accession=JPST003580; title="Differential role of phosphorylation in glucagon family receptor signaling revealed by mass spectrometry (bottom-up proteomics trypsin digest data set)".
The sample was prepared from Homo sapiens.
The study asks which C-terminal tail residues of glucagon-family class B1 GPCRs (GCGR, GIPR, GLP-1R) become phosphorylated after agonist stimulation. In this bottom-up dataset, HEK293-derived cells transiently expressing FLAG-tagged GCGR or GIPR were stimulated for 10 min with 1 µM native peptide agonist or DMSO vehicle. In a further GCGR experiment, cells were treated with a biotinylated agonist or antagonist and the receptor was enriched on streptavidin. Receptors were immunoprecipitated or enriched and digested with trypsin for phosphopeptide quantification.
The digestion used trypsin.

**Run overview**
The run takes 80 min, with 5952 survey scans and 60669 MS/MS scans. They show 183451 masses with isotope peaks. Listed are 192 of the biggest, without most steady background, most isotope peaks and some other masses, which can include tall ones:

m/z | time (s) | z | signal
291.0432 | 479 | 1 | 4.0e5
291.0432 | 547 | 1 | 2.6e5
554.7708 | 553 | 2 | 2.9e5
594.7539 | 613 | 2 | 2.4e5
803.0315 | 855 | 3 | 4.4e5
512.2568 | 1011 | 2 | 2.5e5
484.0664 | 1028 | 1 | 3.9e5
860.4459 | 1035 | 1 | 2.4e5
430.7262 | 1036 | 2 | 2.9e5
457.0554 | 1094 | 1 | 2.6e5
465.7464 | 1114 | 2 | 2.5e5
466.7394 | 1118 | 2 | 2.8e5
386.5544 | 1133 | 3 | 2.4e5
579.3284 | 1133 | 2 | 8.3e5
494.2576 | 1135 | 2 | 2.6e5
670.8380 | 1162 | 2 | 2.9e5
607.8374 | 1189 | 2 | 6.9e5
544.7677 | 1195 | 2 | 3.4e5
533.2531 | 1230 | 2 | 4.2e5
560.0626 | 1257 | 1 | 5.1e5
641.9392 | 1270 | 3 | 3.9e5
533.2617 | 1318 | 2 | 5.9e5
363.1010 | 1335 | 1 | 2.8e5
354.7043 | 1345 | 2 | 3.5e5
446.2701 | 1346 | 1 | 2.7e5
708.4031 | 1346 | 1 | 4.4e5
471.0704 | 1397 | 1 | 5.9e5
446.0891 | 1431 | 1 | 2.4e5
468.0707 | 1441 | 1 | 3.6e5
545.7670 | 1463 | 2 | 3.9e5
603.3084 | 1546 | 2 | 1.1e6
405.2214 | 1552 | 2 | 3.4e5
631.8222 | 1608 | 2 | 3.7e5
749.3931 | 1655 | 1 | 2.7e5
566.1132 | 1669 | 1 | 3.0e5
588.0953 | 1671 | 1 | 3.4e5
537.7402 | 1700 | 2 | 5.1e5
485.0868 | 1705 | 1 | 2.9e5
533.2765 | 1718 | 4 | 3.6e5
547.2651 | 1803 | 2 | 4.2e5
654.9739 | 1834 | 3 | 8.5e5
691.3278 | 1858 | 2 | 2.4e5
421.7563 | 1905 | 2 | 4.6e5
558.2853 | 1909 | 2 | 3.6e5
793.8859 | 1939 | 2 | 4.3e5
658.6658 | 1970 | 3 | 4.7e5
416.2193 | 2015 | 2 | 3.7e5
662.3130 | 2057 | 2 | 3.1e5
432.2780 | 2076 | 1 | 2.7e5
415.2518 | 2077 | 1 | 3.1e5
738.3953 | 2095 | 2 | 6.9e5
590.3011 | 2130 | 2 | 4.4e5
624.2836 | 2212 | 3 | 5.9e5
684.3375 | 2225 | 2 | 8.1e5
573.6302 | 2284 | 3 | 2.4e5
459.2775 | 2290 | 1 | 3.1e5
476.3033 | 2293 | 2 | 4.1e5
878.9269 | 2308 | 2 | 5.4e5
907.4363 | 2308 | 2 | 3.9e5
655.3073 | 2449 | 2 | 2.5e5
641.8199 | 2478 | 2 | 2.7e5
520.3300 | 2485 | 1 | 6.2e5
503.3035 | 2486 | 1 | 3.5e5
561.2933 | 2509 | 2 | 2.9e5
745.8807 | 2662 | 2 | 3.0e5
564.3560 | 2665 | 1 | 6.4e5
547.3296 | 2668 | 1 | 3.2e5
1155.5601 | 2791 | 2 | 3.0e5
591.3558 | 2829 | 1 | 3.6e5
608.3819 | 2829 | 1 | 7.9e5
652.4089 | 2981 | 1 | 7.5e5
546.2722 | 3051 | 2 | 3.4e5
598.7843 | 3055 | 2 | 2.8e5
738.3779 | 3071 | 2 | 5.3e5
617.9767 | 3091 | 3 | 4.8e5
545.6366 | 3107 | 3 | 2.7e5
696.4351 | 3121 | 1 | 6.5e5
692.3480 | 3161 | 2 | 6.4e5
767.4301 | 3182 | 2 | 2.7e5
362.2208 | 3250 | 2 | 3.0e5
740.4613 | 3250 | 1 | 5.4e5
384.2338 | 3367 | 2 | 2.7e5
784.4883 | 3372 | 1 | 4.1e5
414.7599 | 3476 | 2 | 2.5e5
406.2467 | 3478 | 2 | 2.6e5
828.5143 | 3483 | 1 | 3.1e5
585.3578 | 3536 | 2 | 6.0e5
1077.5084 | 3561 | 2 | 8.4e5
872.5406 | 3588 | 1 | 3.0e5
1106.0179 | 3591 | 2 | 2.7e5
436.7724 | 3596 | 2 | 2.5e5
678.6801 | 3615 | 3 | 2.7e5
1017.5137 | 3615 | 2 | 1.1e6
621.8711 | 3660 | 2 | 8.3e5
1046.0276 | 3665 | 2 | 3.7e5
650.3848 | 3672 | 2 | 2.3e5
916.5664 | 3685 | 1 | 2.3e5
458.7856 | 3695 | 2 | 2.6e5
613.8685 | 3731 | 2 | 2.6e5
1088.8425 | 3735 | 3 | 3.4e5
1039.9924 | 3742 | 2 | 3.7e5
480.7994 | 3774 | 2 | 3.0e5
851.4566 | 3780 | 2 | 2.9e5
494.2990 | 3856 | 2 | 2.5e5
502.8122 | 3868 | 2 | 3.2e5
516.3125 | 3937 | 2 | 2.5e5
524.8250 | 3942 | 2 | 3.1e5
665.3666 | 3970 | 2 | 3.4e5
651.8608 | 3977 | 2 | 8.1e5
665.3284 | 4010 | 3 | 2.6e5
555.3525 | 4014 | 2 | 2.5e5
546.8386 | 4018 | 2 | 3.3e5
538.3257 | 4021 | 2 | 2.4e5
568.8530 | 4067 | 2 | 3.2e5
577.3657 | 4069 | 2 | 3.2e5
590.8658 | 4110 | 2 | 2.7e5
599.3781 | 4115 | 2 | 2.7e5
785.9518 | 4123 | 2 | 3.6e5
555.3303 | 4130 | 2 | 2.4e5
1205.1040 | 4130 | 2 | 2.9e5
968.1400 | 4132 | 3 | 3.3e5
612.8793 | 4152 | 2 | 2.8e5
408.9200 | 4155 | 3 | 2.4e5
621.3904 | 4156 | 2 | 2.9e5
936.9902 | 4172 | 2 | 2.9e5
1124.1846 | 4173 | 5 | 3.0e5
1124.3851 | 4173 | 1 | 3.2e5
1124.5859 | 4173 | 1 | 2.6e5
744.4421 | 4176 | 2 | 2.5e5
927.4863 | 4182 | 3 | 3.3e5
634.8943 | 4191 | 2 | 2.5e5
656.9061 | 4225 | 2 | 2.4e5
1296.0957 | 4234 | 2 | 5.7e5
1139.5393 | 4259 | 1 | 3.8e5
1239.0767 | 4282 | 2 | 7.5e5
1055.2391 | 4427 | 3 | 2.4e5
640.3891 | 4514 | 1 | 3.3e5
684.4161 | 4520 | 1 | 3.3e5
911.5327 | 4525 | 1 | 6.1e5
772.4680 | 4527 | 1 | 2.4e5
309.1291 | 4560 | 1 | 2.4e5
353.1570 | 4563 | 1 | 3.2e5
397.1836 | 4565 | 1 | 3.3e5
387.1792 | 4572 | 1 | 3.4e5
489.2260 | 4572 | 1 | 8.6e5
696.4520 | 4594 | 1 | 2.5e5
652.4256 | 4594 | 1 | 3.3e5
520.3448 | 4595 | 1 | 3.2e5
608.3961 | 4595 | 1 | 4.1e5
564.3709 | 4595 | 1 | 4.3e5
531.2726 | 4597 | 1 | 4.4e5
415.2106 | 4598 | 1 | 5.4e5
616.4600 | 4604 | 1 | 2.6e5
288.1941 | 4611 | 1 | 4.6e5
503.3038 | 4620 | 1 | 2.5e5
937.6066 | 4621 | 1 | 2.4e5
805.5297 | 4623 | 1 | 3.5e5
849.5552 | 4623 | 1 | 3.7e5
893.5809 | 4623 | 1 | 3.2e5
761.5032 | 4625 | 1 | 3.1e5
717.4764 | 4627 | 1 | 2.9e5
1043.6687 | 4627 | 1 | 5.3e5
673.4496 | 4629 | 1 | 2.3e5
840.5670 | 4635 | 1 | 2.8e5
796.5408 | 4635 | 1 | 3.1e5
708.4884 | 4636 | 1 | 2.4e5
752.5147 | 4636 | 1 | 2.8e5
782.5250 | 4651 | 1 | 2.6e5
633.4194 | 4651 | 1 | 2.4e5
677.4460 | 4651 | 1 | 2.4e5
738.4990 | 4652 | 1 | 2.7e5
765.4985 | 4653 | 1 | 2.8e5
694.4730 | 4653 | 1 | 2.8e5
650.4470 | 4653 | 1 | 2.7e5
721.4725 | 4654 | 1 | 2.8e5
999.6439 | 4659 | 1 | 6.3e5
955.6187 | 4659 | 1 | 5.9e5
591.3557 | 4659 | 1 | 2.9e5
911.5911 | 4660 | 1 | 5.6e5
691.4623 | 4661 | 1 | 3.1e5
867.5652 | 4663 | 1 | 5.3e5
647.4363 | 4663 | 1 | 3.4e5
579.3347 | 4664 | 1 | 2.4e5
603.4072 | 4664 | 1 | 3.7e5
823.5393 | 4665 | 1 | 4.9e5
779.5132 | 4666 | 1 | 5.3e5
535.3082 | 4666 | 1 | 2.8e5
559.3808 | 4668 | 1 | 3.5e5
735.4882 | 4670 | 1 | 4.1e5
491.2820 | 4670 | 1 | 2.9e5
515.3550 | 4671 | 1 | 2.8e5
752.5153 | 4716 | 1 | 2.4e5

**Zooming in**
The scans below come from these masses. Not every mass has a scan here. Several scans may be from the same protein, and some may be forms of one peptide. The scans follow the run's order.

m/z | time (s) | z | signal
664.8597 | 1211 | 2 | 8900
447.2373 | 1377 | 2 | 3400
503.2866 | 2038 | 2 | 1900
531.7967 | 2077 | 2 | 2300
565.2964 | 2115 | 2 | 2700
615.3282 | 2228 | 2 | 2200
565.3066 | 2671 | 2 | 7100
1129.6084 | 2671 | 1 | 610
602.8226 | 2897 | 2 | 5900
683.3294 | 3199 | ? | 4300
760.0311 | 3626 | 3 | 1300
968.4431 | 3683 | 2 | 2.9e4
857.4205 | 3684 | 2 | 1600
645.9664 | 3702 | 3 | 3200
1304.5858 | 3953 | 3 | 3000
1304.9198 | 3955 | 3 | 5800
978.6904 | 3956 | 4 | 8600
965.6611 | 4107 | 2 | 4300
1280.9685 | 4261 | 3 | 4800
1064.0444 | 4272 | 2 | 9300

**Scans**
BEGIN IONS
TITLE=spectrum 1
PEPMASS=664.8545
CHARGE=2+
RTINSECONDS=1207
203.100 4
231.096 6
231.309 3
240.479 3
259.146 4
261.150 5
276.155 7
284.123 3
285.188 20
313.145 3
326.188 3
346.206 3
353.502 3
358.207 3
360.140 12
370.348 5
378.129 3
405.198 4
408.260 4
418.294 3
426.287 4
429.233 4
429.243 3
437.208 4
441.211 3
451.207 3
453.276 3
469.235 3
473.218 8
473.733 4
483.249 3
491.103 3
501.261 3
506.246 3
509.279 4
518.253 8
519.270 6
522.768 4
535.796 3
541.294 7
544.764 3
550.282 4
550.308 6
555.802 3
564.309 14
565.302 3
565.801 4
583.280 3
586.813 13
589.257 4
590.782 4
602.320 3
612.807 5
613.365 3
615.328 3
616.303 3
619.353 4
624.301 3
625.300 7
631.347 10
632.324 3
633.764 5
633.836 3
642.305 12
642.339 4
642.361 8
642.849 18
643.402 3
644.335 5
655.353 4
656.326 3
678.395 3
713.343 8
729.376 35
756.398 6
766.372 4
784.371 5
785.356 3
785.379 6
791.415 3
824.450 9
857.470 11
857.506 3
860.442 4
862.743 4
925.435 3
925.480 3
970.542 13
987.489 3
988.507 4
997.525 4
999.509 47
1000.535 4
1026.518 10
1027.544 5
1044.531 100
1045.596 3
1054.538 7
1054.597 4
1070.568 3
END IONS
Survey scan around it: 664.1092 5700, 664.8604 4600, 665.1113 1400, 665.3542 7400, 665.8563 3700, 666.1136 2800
Peptide: ELVEQVIE[Carbamidomethyl]GQK
Confidence in the match: very low
Other candidates: [Carbamidomethyl]-ELVEQVIEGQK [very low]
The doubt is over which residue is modified.
Protein: Cilia- and flagella-associated protein 99 (CFAP99, D6REC4), if the peptide is right
Peaks accounted for, taking the likeliest candidate:
631.347  y5
518.253  y4
1054.538  b9
997.525  b8

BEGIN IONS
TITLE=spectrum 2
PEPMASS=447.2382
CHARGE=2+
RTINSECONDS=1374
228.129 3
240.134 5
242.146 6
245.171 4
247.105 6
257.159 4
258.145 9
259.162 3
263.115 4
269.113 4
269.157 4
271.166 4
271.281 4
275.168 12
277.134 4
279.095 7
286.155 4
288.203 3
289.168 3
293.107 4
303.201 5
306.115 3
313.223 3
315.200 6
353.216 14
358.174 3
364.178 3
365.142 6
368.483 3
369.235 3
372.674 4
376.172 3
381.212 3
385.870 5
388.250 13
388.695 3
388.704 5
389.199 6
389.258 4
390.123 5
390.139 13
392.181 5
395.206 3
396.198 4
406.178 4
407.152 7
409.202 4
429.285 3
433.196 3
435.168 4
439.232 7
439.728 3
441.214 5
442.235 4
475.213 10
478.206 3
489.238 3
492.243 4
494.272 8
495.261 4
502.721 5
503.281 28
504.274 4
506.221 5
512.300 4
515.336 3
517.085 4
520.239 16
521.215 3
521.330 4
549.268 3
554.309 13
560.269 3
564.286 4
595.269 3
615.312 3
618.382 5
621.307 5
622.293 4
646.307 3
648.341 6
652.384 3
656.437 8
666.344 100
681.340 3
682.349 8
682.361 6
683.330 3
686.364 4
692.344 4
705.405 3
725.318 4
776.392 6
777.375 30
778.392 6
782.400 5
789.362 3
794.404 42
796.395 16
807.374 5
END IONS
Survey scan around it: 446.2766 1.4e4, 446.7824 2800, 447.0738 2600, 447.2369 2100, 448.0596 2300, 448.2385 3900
Peptide: VQYDLQK
Confidence in the match: high
Protein: Desmoplakin (DSP, P15924)
Peaks accounted for:
666.344  y5
794.404  y6
777.375  y6-NH3
503.281  y4
520.239  internal-QYDL
388.250  y3
275.168  y2
258.145  y2-NH3
407.152  internal-QYD
776.392  y6-H2O
389.199  y6-NH3²⁺
648.341  y5-H2O
506.221  b4
392.181  internal-YDL
388.704  y6-H2O²⁺
257.159  y2-H2O

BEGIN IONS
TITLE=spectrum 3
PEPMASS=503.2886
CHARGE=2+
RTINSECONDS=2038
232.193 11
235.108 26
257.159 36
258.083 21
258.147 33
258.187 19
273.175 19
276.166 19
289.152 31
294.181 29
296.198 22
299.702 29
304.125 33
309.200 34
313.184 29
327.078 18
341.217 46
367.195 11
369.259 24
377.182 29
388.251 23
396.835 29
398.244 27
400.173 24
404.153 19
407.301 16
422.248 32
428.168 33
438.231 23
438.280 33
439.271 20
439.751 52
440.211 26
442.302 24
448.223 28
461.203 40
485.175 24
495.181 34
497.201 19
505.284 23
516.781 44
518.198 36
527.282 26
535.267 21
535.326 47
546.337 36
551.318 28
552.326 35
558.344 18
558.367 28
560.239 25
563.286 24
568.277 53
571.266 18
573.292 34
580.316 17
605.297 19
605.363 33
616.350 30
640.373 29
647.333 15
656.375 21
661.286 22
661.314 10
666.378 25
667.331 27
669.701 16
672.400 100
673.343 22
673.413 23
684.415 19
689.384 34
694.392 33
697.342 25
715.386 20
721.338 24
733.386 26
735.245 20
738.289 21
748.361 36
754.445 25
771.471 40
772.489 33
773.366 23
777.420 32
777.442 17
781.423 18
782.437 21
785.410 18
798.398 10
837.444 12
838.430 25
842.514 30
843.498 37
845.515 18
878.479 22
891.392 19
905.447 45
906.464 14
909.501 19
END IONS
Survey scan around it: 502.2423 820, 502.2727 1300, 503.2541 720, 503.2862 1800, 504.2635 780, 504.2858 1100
Peptide: YAVNVALQK
Confidence in the match: fairly high
Protein: Fanconi anemia group I protein (FANCI, Q9NVI1)
Peaks accounted for:
672.400  y6
771.471  y7
257.159  y2-H2O
258.147  y2-NH3
842.514  y8
448.223  b4
558.367  y5
235.108  b2
754.445  y7-NH3
388.251  y3

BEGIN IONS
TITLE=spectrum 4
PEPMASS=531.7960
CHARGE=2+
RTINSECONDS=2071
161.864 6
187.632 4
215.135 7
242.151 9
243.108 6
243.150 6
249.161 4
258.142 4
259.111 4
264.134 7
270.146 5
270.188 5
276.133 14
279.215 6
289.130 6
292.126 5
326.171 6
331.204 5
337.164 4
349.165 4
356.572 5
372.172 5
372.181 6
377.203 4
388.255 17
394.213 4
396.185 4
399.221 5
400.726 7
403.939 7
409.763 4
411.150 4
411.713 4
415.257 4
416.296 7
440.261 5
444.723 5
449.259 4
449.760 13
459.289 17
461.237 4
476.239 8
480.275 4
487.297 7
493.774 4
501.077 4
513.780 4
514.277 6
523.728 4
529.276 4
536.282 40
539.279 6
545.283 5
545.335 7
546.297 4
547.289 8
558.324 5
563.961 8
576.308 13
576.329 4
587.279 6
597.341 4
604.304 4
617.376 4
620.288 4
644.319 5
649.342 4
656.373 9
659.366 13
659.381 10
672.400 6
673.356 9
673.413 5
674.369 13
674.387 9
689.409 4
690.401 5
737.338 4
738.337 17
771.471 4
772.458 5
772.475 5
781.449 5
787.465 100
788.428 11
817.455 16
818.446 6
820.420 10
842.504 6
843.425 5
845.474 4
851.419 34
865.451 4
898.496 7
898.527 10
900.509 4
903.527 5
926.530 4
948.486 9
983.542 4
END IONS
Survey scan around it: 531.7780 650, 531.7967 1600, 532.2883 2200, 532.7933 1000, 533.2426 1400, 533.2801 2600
Peptide: [Carbamidomethyl]-YAVNVALQK
Confidence in the match: low
Other candidates: FQLEELRK [very low]
The fragments do not clearly separate these candidates.
Protein: Fanconi anemia group I protein (FANCI, Q9NVI1), if the peptide is right
Peaks accounted for, taking the likeliest candidate:
388.255  y3
459.289  y4
576.308  a5
788.428  b7
264.134  a2
587.279  b5-NH3
672.400  y6
842.504  y8
292.126  b2
604.304  b5
771.471  y7
258.142  y2-NH3

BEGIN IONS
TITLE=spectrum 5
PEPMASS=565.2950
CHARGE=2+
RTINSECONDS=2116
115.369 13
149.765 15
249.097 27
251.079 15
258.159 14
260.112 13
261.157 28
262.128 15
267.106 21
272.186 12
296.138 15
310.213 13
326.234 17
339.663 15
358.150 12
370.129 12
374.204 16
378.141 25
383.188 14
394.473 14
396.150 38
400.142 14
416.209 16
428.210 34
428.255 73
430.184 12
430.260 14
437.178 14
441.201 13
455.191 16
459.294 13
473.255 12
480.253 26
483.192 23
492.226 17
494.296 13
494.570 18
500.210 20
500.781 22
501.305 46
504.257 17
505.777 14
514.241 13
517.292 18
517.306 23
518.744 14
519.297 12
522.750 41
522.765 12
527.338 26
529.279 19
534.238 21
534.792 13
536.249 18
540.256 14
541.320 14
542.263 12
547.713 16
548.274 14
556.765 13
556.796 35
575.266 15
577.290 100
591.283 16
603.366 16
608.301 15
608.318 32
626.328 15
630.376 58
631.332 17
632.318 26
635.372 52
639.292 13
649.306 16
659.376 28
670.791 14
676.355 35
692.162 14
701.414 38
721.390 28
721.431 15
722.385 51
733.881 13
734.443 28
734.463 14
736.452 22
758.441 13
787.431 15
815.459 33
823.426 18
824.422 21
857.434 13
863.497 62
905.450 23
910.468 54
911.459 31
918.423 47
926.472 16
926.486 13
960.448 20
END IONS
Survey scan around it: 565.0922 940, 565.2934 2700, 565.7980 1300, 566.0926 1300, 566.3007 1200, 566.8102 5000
Peptide: NAENAIE[Carbamidomethyl]ALK
Confidence in the match: very low
Protein: Sarcoplasmic/endoplasmic reticulum calcium ATPase 2 (ATP2A2, P16615) (or a close relative), if the peptide is right
Peaks accounted for:
630.376  y5
701.414  y6
815.459  y7
500.210  b5
517.292  y4
926.486  y8-H2O

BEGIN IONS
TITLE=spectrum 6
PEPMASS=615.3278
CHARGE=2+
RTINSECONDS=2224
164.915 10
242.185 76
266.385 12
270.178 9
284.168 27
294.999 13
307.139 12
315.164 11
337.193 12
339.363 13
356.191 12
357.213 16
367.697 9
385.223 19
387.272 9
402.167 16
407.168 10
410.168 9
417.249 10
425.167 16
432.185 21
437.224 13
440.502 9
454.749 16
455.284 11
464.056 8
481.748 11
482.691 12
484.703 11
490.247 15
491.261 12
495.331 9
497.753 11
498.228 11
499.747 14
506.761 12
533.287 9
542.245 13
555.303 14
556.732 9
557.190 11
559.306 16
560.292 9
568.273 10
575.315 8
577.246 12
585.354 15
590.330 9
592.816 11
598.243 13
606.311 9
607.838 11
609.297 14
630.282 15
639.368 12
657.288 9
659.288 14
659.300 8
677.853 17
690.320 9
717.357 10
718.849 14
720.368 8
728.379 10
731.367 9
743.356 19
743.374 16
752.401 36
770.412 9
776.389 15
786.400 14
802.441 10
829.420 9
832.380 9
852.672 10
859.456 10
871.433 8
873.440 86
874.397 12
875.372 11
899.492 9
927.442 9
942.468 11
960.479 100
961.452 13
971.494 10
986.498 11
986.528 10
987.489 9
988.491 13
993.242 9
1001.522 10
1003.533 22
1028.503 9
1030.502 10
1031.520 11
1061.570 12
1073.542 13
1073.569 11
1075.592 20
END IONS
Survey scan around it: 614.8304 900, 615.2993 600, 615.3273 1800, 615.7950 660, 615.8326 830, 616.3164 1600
Peptide: [Carbamidomethyl]-VLSPYDLTHK
Confidence in the match: fairly high
Protein: Large ribosomal subunit protein uL16m (MRPL16, Q9NX20)
Peaks accounted for:
960.479  y8
873.440  y7
242.185  a2
284.168  y2
385.223  y3
357.213  b3
776.389  y6
437.224  y7²⁺
1073.569  y9
942.468  y8-H2O
606.311  p-H2O²⁺
270.178  b2

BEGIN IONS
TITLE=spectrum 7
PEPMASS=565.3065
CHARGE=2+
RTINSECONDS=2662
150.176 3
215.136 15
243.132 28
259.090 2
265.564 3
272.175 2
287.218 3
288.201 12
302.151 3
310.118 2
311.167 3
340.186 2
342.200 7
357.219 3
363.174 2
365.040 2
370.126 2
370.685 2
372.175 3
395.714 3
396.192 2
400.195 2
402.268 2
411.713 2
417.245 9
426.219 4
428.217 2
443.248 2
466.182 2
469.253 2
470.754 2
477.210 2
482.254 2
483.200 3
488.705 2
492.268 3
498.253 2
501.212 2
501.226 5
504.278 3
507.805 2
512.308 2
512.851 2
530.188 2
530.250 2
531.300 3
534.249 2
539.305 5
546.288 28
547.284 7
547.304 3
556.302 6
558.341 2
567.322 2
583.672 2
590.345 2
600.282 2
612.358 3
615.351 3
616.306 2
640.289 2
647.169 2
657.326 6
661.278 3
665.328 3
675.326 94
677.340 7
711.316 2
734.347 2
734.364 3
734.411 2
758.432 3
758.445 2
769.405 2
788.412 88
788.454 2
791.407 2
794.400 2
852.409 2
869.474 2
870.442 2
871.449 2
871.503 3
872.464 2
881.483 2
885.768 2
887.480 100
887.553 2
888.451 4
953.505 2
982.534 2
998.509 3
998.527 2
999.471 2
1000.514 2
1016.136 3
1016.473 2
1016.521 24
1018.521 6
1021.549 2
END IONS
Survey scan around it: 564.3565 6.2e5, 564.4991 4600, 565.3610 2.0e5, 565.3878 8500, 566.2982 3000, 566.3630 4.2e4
Peptide: IEVLEEELR
Confidence in the match: high
Protein: Desmoplakin (DSP, P15924)
Peaks accounted for:
887.480  y7
675.326  y5
788.412  y6
243.132  b2
546.288  y4
1016.521  y8
215.136  a2
288.201  y2
417.245  y3
342.200  b3
556.302  p-H2O²⁺
657.326  y5-H2O
998.509  y8-H2O
372.175  internal-LEE
869.474  y7-H2O
259.090  internal-EE
870.442  y7-NH3

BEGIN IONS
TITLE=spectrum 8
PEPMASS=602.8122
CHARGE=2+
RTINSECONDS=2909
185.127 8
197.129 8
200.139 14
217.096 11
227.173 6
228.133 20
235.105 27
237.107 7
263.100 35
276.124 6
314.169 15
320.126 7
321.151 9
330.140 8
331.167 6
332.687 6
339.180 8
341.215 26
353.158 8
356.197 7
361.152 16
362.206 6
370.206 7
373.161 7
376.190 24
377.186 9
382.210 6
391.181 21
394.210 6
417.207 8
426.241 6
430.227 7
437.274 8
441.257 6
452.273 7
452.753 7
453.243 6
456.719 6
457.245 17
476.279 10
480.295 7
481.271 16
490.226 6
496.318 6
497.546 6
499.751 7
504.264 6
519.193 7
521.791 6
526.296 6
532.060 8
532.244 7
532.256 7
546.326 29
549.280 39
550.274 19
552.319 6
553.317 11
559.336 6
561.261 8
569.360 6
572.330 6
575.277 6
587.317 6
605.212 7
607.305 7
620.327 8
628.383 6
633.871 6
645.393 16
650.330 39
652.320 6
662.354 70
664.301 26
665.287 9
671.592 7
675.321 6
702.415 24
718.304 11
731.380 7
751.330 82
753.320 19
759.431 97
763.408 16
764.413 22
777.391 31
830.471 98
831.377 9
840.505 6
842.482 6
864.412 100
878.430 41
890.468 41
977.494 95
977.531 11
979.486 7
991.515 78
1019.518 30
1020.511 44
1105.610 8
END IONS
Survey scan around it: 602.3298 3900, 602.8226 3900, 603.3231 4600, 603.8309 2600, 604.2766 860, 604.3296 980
Peptide: [Carbamidomethyl]-GLLLSC[Carbamidomethyl]IEDK
Confidence in the match: low
Protein: 2-oxoisovalerate dehydrogenase subunit beta, mitochondrial (BCKDHB, P21953), if the peptide is right
Peaks accounted for:
864.412  y7
977.494  y8
751.330  y6
341.215  b3
664.301  y5
391.181  y3
228.133  b2
361.152  internal-LSC[Carbamidomethyl]
200.139  a2
504.264  y4

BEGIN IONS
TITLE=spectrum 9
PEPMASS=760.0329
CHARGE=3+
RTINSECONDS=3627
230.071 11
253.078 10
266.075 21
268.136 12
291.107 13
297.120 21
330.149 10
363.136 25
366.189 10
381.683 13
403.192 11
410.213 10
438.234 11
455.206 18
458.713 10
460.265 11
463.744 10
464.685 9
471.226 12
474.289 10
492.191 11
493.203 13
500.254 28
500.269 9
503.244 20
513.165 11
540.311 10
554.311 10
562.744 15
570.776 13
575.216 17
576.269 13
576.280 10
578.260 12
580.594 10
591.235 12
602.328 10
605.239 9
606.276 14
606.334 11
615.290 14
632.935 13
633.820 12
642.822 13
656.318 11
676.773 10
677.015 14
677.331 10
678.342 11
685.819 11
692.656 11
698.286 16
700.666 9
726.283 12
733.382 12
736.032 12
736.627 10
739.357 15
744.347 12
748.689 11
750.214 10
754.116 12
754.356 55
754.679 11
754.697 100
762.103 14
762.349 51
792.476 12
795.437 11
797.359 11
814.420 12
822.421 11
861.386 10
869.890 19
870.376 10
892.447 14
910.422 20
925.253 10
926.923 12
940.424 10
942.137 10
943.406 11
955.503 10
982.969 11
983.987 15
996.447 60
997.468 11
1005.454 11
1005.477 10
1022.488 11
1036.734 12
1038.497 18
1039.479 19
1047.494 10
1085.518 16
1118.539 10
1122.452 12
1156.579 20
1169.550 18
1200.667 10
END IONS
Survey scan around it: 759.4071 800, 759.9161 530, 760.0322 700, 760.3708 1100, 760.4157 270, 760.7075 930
Peptide: [Carbamidomethyl]-QQILHSEEFLSFFDHSTR
Confidence in the match: medium
Protein: Cytoplasmic dynein 1 intermediate chain 2 (DYNC1I2, Q13409), if the peptide is right
Peaks accounted for:
754.697  p-NH3³⁺ iso1
996.447  y8
754.356  p-NH3³⁺
762.349  y6
500.254  y4
297.120  b2-NH3
869.890  y14²⁺
1169.550  b9
1038.497  y17-NH3²⁺
982.969  y16²⁺
1022.488  b8
1005.454  b8-NH3
540.311  b4
576.280  b9-H2O²⁺

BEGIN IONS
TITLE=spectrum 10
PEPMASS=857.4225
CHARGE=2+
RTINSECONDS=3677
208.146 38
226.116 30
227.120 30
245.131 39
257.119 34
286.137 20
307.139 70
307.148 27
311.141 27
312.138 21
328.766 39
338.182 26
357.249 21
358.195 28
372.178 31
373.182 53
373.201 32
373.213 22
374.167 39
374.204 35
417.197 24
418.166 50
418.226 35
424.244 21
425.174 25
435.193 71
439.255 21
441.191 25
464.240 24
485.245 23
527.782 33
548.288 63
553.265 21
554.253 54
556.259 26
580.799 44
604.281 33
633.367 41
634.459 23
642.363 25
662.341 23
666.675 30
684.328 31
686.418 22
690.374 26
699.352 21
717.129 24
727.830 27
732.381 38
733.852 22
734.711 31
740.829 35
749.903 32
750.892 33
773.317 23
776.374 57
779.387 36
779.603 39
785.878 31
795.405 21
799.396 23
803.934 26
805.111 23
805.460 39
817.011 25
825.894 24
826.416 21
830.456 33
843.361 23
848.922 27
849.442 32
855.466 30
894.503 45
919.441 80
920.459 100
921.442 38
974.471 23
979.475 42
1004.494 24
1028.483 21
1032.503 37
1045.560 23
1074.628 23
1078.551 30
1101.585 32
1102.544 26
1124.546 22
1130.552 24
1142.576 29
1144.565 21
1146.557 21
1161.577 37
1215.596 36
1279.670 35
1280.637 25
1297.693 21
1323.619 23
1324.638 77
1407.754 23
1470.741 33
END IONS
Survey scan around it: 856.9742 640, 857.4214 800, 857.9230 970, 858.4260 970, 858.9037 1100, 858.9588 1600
Peptide: [Carbamidomethyl]-VSFYQLSHFLQC[Carbamidomethyl]K
Confidence in the match: fairly high
Protein: Sarcoplasmic/endoplasmic reticulum calcium ATPase 2 (ATP2A2, P16615)
Peaks accounted for:
919.441  y7
307.139  y2
548.288  y4
554.253  b4
373.182  b3-H2O
580.799  y9²⁺
779.387  y12²⁺
1279.670  b10
1470.741  y11
226.116  b2-H2O
1142.576  y9-H2O
848.922  p-NH3²⁺
662.341  y10²⁺
795.405  b6

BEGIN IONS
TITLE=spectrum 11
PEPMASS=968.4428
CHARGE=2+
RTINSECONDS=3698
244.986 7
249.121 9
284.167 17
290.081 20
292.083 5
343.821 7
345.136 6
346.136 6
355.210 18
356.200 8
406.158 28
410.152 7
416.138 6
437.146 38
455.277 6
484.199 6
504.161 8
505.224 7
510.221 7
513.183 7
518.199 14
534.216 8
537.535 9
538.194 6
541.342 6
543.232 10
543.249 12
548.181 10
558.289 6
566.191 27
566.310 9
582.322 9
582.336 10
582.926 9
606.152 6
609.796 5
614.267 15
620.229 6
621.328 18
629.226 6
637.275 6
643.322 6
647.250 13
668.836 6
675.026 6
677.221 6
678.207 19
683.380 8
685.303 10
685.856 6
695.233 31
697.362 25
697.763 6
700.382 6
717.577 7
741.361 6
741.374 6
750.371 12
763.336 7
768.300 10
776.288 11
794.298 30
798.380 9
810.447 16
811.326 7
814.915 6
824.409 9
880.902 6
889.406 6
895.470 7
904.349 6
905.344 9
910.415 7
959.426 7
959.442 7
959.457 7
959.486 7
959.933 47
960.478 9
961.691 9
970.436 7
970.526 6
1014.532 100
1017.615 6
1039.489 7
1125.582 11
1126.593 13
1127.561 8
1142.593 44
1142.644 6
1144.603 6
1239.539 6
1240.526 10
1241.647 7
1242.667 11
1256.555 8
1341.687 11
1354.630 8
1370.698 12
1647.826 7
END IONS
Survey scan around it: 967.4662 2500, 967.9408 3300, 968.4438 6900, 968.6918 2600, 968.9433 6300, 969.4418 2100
Peptide: C[Carbamidomethyl]EFEEVQGFLDQVAHK
Confidence in the match: high
Protein: Large ribosomal subunit protein uL16m (MRPL16, Q9NX20)
Peaks accounted for:
1014.532  y9
959.933  p-NH3²⁺
1142.593  y10
437.146  b3
695.233  b5
794.298  b6
406.158  internal-EFE
566.191  b4
697.362  y6
290.081  b2
355.210  y3
621.328  y11²⁺
284.167  y2
810.447  y7
1126.593  y10-NH3 iso1
750.371  y13²⁺
1370.698  y12
776.288  b6-H2O
1125.582  y10-NH3
548.181  b4-H2O
582.336  y5
905.344  b7-NH3
1241.647  y11
959.442  p-H2O²⁺
814.915  y14-H2O²⁺
685.856  y12²⁺
1239.539  b10
904.349  b7-H2O
538.194  a4
677.221  b5-H2O
741.374  y13-H2O²⁺

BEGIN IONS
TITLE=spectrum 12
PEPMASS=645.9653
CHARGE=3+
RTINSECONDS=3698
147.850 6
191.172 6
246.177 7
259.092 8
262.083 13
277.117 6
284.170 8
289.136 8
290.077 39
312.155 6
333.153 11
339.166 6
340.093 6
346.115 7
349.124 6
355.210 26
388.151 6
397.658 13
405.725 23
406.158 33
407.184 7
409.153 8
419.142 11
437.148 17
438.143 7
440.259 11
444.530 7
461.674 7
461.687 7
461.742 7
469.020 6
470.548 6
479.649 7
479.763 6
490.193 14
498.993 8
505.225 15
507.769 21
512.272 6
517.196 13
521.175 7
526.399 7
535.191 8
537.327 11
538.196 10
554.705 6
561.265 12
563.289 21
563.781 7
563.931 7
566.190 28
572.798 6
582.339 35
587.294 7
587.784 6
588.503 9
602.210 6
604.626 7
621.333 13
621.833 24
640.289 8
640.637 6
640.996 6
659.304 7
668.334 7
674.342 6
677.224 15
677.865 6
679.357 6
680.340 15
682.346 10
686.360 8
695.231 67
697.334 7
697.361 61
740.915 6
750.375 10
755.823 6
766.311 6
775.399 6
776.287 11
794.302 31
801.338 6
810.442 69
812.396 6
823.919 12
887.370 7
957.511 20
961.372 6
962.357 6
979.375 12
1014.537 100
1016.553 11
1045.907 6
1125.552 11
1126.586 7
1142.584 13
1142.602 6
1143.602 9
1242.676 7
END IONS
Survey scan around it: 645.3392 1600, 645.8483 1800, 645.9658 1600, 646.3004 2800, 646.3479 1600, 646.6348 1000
Same neutral mass as scan 11, in a different charge state and at about the same time. Recurring here: that scan's y3, y5, y6, y7, y9, y10, y11²⁺ and y13²⁺.
Peptide: C[Carbamidomethyl]EFEEVQGFLDQVAHK
Confidence in the match: high
Protein: Large ribosomal subunit protein uL16m (MRPL16, Q9NX20)
Peaks accounted for:
1014.537  y9
810.442  y7
695.231  b5
697.361  y6
290.077  b2
582.339  y5
406.158  internal-EFE
794.302  b6
566.190  b4
355.210  y3
405.725  y7²⁺
507.769  y9²⁺
563.289  y10-NH3²⁺
957.511  y8
437.148  b3
680.340  y6-NH3
677.224  b5-H2O
505.225  internal-FEEV
262.083  a2
621.333  y11²⁺
979.375  b8
823.919  y14²⁺
1125.552  y10-NH3
419.142  b3-H2O
333.153  internal-QGF
776.287  b6-H2O
538.196  a4
750.375  y13²⁺
640.289  p-NH3³⁺
409.153  a3
259.092  internal-EE
284.170  y2
961.372  b8-H2O
962.357  b8-NH3
277.117  internal-EF
679.357  y6-H2O
388.151  internal-EFE-H2O
1142.602  y10

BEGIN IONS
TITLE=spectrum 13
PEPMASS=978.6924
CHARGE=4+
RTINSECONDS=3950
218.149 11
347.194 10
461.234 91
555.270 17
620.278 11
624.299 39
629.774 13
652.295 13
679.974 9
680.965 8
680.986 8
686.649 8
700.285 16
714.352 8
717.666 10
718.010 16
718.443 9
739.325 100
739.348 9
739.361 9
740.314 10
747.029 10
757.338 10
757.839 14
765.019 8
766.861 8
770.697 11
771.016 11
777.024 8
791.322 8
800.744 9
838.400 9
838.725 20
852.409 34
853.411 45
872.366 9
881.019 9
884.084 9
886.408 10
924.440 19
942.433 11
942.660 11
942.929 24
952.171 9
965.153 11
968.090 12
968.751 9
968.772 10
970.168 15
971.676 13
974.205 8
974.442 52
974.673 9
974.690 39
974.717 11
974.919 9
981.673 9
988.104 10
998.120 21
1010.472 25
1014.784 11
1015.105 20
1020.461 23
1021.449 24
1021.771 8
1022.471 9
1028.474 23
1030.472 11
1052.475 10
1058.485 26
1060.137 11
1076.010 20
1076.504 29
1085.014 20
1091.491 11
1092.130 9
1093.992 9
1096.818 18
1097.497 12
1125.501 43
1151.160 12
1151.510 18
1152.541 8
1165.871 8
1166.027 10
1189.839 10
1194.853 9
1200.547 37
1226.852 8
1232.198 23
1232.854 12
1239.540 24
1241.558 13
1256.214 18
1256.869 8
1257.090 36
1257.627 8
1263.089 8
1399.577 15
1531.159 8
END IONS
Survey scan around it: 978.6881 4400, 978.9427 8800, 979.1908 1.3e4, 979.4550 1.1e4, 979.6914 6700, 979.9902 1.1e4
Peptide: DDKPVNC[Carbamidomethyl]HQYDGLVELATIC[Carbamidomethyl]ALC[Carbamidomethyl]NDSALDYNEAK
Confidence in the match: high
Protein: Sarcoplasmic/endoplasmic reticulum calcium ATPase 2 (ATP2A2, P16615)
Peaks accounted for:
739.325  y6
461.234  y4
974.442  p-NH3⁴⁺
1125.501  y10
624.299  y5
974.690  p-NH3⁴⁺ iso1
1200.547  b21²⁺
1257.090  b22²⁺
852.409  y7
1076.504  b19-NH3²⁺
1058.485  b28³⁺
1010.472  y9
1239.540  y11
942.929  b16²⁺ iso1
1028.474  b18²⁺
1232.198  b32³⁺
1076.010  b19-H2O²⁺
1085.014  b19²⁺
1096.818  b29³⁺
555.270  b5
700.285  y12²⁺
1399.577  y12
652.295  b17³⁺
968.090  b25³⁺
1151.160  b30³⁺
218.149  y2
620.278  y11²⁺
942.433  b16²⁺
347.194  y3
838.400  b22³⁺
872.366  y15²⁺
777.024  b20³⁺
974.205  p-H2O⁴⁺

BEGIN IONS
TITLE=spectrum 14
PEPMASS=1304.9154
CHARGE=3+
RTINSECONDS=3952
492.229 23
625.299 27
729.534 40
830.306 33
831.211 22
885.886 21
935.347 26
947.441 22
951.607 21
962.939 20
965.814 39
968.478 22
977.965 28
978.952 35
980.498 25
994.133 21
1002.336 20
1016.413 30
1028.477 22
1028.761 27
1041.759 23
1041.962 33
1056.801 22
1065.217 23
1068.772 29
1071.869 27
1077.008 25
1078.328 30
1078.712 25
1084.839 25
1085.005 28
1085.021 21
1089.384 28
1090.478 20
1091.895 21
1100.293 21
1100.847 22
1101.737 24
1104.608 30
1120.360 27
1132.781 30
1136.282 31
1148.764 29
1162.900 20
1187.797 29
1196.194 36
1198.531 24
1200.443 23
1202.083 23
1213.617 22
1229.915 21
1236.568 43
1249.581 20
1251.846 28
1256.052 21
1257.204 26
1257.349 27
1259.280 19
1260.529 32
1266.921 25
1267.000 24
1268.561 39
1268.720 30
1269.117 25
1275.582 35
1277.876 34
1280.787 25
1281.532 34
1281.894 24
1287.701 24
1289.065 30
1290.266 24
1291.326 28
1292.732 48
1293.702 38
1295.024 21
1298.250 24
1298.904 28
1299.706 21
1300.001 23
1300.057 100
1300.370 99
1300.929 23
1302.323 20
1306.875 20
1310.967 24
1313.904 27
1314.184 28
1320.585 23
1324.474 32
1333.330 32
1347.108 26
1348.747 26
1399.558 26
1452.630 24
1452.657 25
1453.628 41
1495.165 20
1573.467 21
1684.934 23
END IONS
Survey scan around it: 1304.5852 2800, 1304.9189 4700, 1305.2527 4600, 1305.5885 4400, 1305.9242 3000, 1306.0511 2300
Peptide: no peptide assigned

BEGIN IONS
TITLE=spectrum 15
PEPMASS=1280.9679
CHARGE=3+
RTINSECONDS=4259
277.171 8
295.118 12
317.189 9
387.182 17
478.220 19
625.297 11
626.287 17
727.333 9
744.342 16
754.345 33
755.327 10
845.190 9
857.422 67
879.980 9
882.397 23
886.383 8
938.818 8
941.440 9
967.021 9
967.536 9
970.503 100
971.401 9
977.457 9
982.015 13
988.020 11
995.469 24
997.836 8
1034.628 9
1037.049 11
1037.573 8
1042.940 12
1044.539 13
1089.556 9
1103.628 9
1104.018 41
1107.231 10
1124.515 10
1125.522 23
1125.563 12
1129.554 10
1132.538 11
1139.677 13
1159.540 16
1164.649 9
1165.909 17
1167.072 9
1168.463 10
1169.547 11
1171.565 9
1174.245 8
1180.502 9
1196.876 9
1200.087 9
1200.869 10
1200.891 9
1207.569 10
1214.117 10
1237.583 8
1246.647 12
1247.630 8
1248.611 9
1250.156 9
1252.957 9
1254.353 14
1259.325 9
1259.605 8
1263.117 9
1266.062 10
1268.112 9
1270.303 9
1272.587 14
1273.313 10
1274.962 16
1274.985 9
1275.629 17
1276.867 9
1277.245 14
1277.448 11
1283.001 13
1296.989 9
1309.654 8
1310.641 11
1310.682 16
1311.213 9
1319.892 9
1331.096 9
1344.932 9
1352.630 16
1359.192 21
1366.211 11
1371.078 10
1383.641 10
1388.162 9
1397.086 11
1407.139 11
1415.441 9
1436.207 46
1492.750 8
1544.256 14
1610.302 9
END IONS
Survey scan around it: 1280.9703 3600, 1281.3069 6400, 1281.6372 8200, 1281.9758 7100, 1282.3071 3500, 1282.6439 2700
Peptide: [Carbamidomethyl]-LSELEDLLPSRPEVPNIIGETEEVELQEFDSTR
Confidence in the match: low
Protein: DnaJ homolog subfamily A member 2 (DNAJA2, O60884), if the peptide is right
Peaks accounted for:
970.503  b8
857.422  b7
1436.207  y25²⁺
754.345  y6
995.469  y8
882.397  y7
1359.192  b24²⁺
478.220  y4
387.182  b3
1310.682  b11
744.342  b6
1352.630  y11
1274.962  p-H2O³⁺
625.297  y5
1037.049  b18²⁺
1124.515  y9
977.457  y8-H2O
941.440  y16²⁺
1309.654  b23²⁺
1492.750  y26²⁺

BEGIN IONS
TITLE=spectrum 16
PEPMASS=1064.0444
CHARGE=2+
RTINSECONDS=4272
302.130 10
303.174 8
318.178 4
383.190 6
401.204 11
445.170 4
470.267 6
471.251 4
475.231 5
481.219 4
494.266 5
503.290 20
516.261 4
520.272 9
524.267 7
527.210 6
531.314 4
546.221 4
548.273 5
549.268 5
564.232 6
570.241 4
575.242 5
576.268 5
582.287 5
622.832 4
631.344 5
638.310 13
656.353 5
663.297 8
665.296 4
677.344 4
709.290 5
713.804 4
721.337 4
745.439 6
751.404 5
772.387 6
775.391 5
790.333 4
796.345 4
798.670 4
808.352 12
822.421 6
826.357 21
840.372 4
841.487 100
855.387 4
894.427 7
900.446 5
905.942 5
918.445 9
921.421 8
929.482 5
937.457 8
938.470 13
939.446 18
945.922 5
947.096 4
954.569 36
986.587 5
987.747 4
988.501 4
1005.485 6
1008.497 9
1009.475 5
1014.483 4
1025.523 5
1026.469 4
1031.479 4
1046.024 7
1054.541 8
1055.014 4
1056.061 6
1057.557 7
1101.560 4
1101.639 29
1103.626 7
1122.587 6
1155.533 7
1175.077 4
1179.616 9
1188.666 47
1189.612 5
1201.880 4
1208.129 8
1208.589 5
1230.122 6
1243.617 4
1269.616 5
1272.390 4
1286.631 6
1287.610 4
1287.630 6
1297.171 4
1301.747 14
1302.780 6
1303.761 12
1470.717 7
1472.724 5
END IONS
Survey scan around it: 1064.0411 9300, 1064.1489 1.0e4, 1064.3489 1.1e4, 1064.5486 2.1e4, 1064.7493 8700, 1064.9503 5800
Peptide: VTEAFDYLSFLPLQTVQR
Confidence in the match: fairly high
Protein: Fanconi anemia group I protein (FANCI, Q9NVI1)
Peaks accounted for:
841.487  y7
1188.666  y10
954.569  y8
1101.639  y9
826.357  b7
503.290  y4
939.446  b8
1301.747  y11
808.352  b7-H2O
401.204  b4
520.272  a5
921.421  b8-H2O
663.297  b6
303.174  y2
1155.533  b10-H2O
383.190  b4-H2O
1287.630  b11 iso1
1286.631  b11
631.344  y5
548.273  b5
1026.469  b9

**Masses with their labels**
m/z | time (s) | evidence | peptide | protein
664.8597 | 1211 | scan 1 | ELVEQVIE[Carbamidomethyl]GQK (only a guess) | CFAP99, if the peptide is right
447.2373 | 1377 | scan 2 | VQYDLQK | DSP
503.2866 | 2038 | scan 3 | YAVNVALQK | FANCI
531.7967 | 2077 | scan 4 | [Carbamidomethyl]-YAVNVALQK (only a guess) | FANCI, if the peptide is right
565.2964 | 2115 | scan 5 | NAENAIE[Carbamidomethyl]ALK (only a guess) | ATP2A2 (or a close relative), if the peptide is right
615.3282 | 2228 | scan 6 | [Carbamidomethyl]-VLSPYDLTHK | MRPL16
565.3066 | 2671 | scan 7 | IEVLEEELR | DSP
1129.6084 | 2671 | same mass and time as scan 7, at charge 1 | IEVLEEELR | DSP
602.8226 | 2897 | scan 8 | [Carbamidomethyl]-GLLLSC[Carbamidomethyl]IEDK (uncertain) | BCKDHB, if the peptide is right
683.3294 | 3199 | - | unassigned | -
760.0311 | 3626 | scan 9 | [Carbamidomethyl]-QQILHSEEFLSFFDHSTR (uncertain) | DYNC1I2, if the peptide is right
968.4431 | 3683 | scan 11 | C[Carbamidomethyl]EFEEVQGFLDQVAHK | MRPL16
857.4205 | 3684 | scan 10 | [Carbamidomethyl]-VSFYQLSHFLQC[Carbamidomethyl]K | ATP2A2
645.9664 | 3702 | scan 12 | C[Carbamidomethyl]EFEEVQGFLDQVAHK | MRPL16
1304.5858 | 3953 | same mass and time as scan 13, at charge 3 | DDKPVNC[Carbamidomethyl]HQYDGLVELATIC[Carbamidomethyl]ALC[Carbamidomethyl]NDSALDYNEAK | ATP2A2
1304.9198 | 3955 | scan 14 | unassigned | -
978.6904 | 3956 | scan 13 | DDKPVNC[Carbamidomethyl]HQYDGLVELATIC[Carbamidomethyl]ALC[Carbamidomethyl]NDSALDYNEAK | ATP2A2
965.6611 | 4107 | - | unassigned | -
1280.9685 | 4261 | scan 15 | [Carbamidomethyl]-LSELEDLLPSRPEVPNIIGETEEVELQEFDSTR (only a guess) | DNAJA2, if the peptide is right
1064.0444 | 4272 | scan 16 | VTEAFDYLSFLPLQTVQR | FANCI

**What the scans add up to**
- Scans 2 and 7: 2 peptides of Desmoplakin (DSP, P15924). These scans cover residues 1034-1042 and 1510-1516 of its 2871 residues.
- Scans 3 and 16: 2 peptides of Fanconi anemia group I protein (FANCI, Q9NVI1). These scans cover residues 481-498 and 841-849 of its 1328 residues. Scan 4 may belong here too.
- Scans 6, 11 and 12: 2 peptides of Large ribosomal subunit protein uL16m (MRPL16, Q9NX20). These scans cover residues 167-182 and 229-238 of its 251 residues.
- Scans 10 and 13: 2 peptides of Sarcoplasmic/endoplasmic reticulum calcium ATPase 2 (ATP2A2, P16615). These scans cover residues 398-431 and 864-876 of its 1042 residues. Scan 5 may belong here too.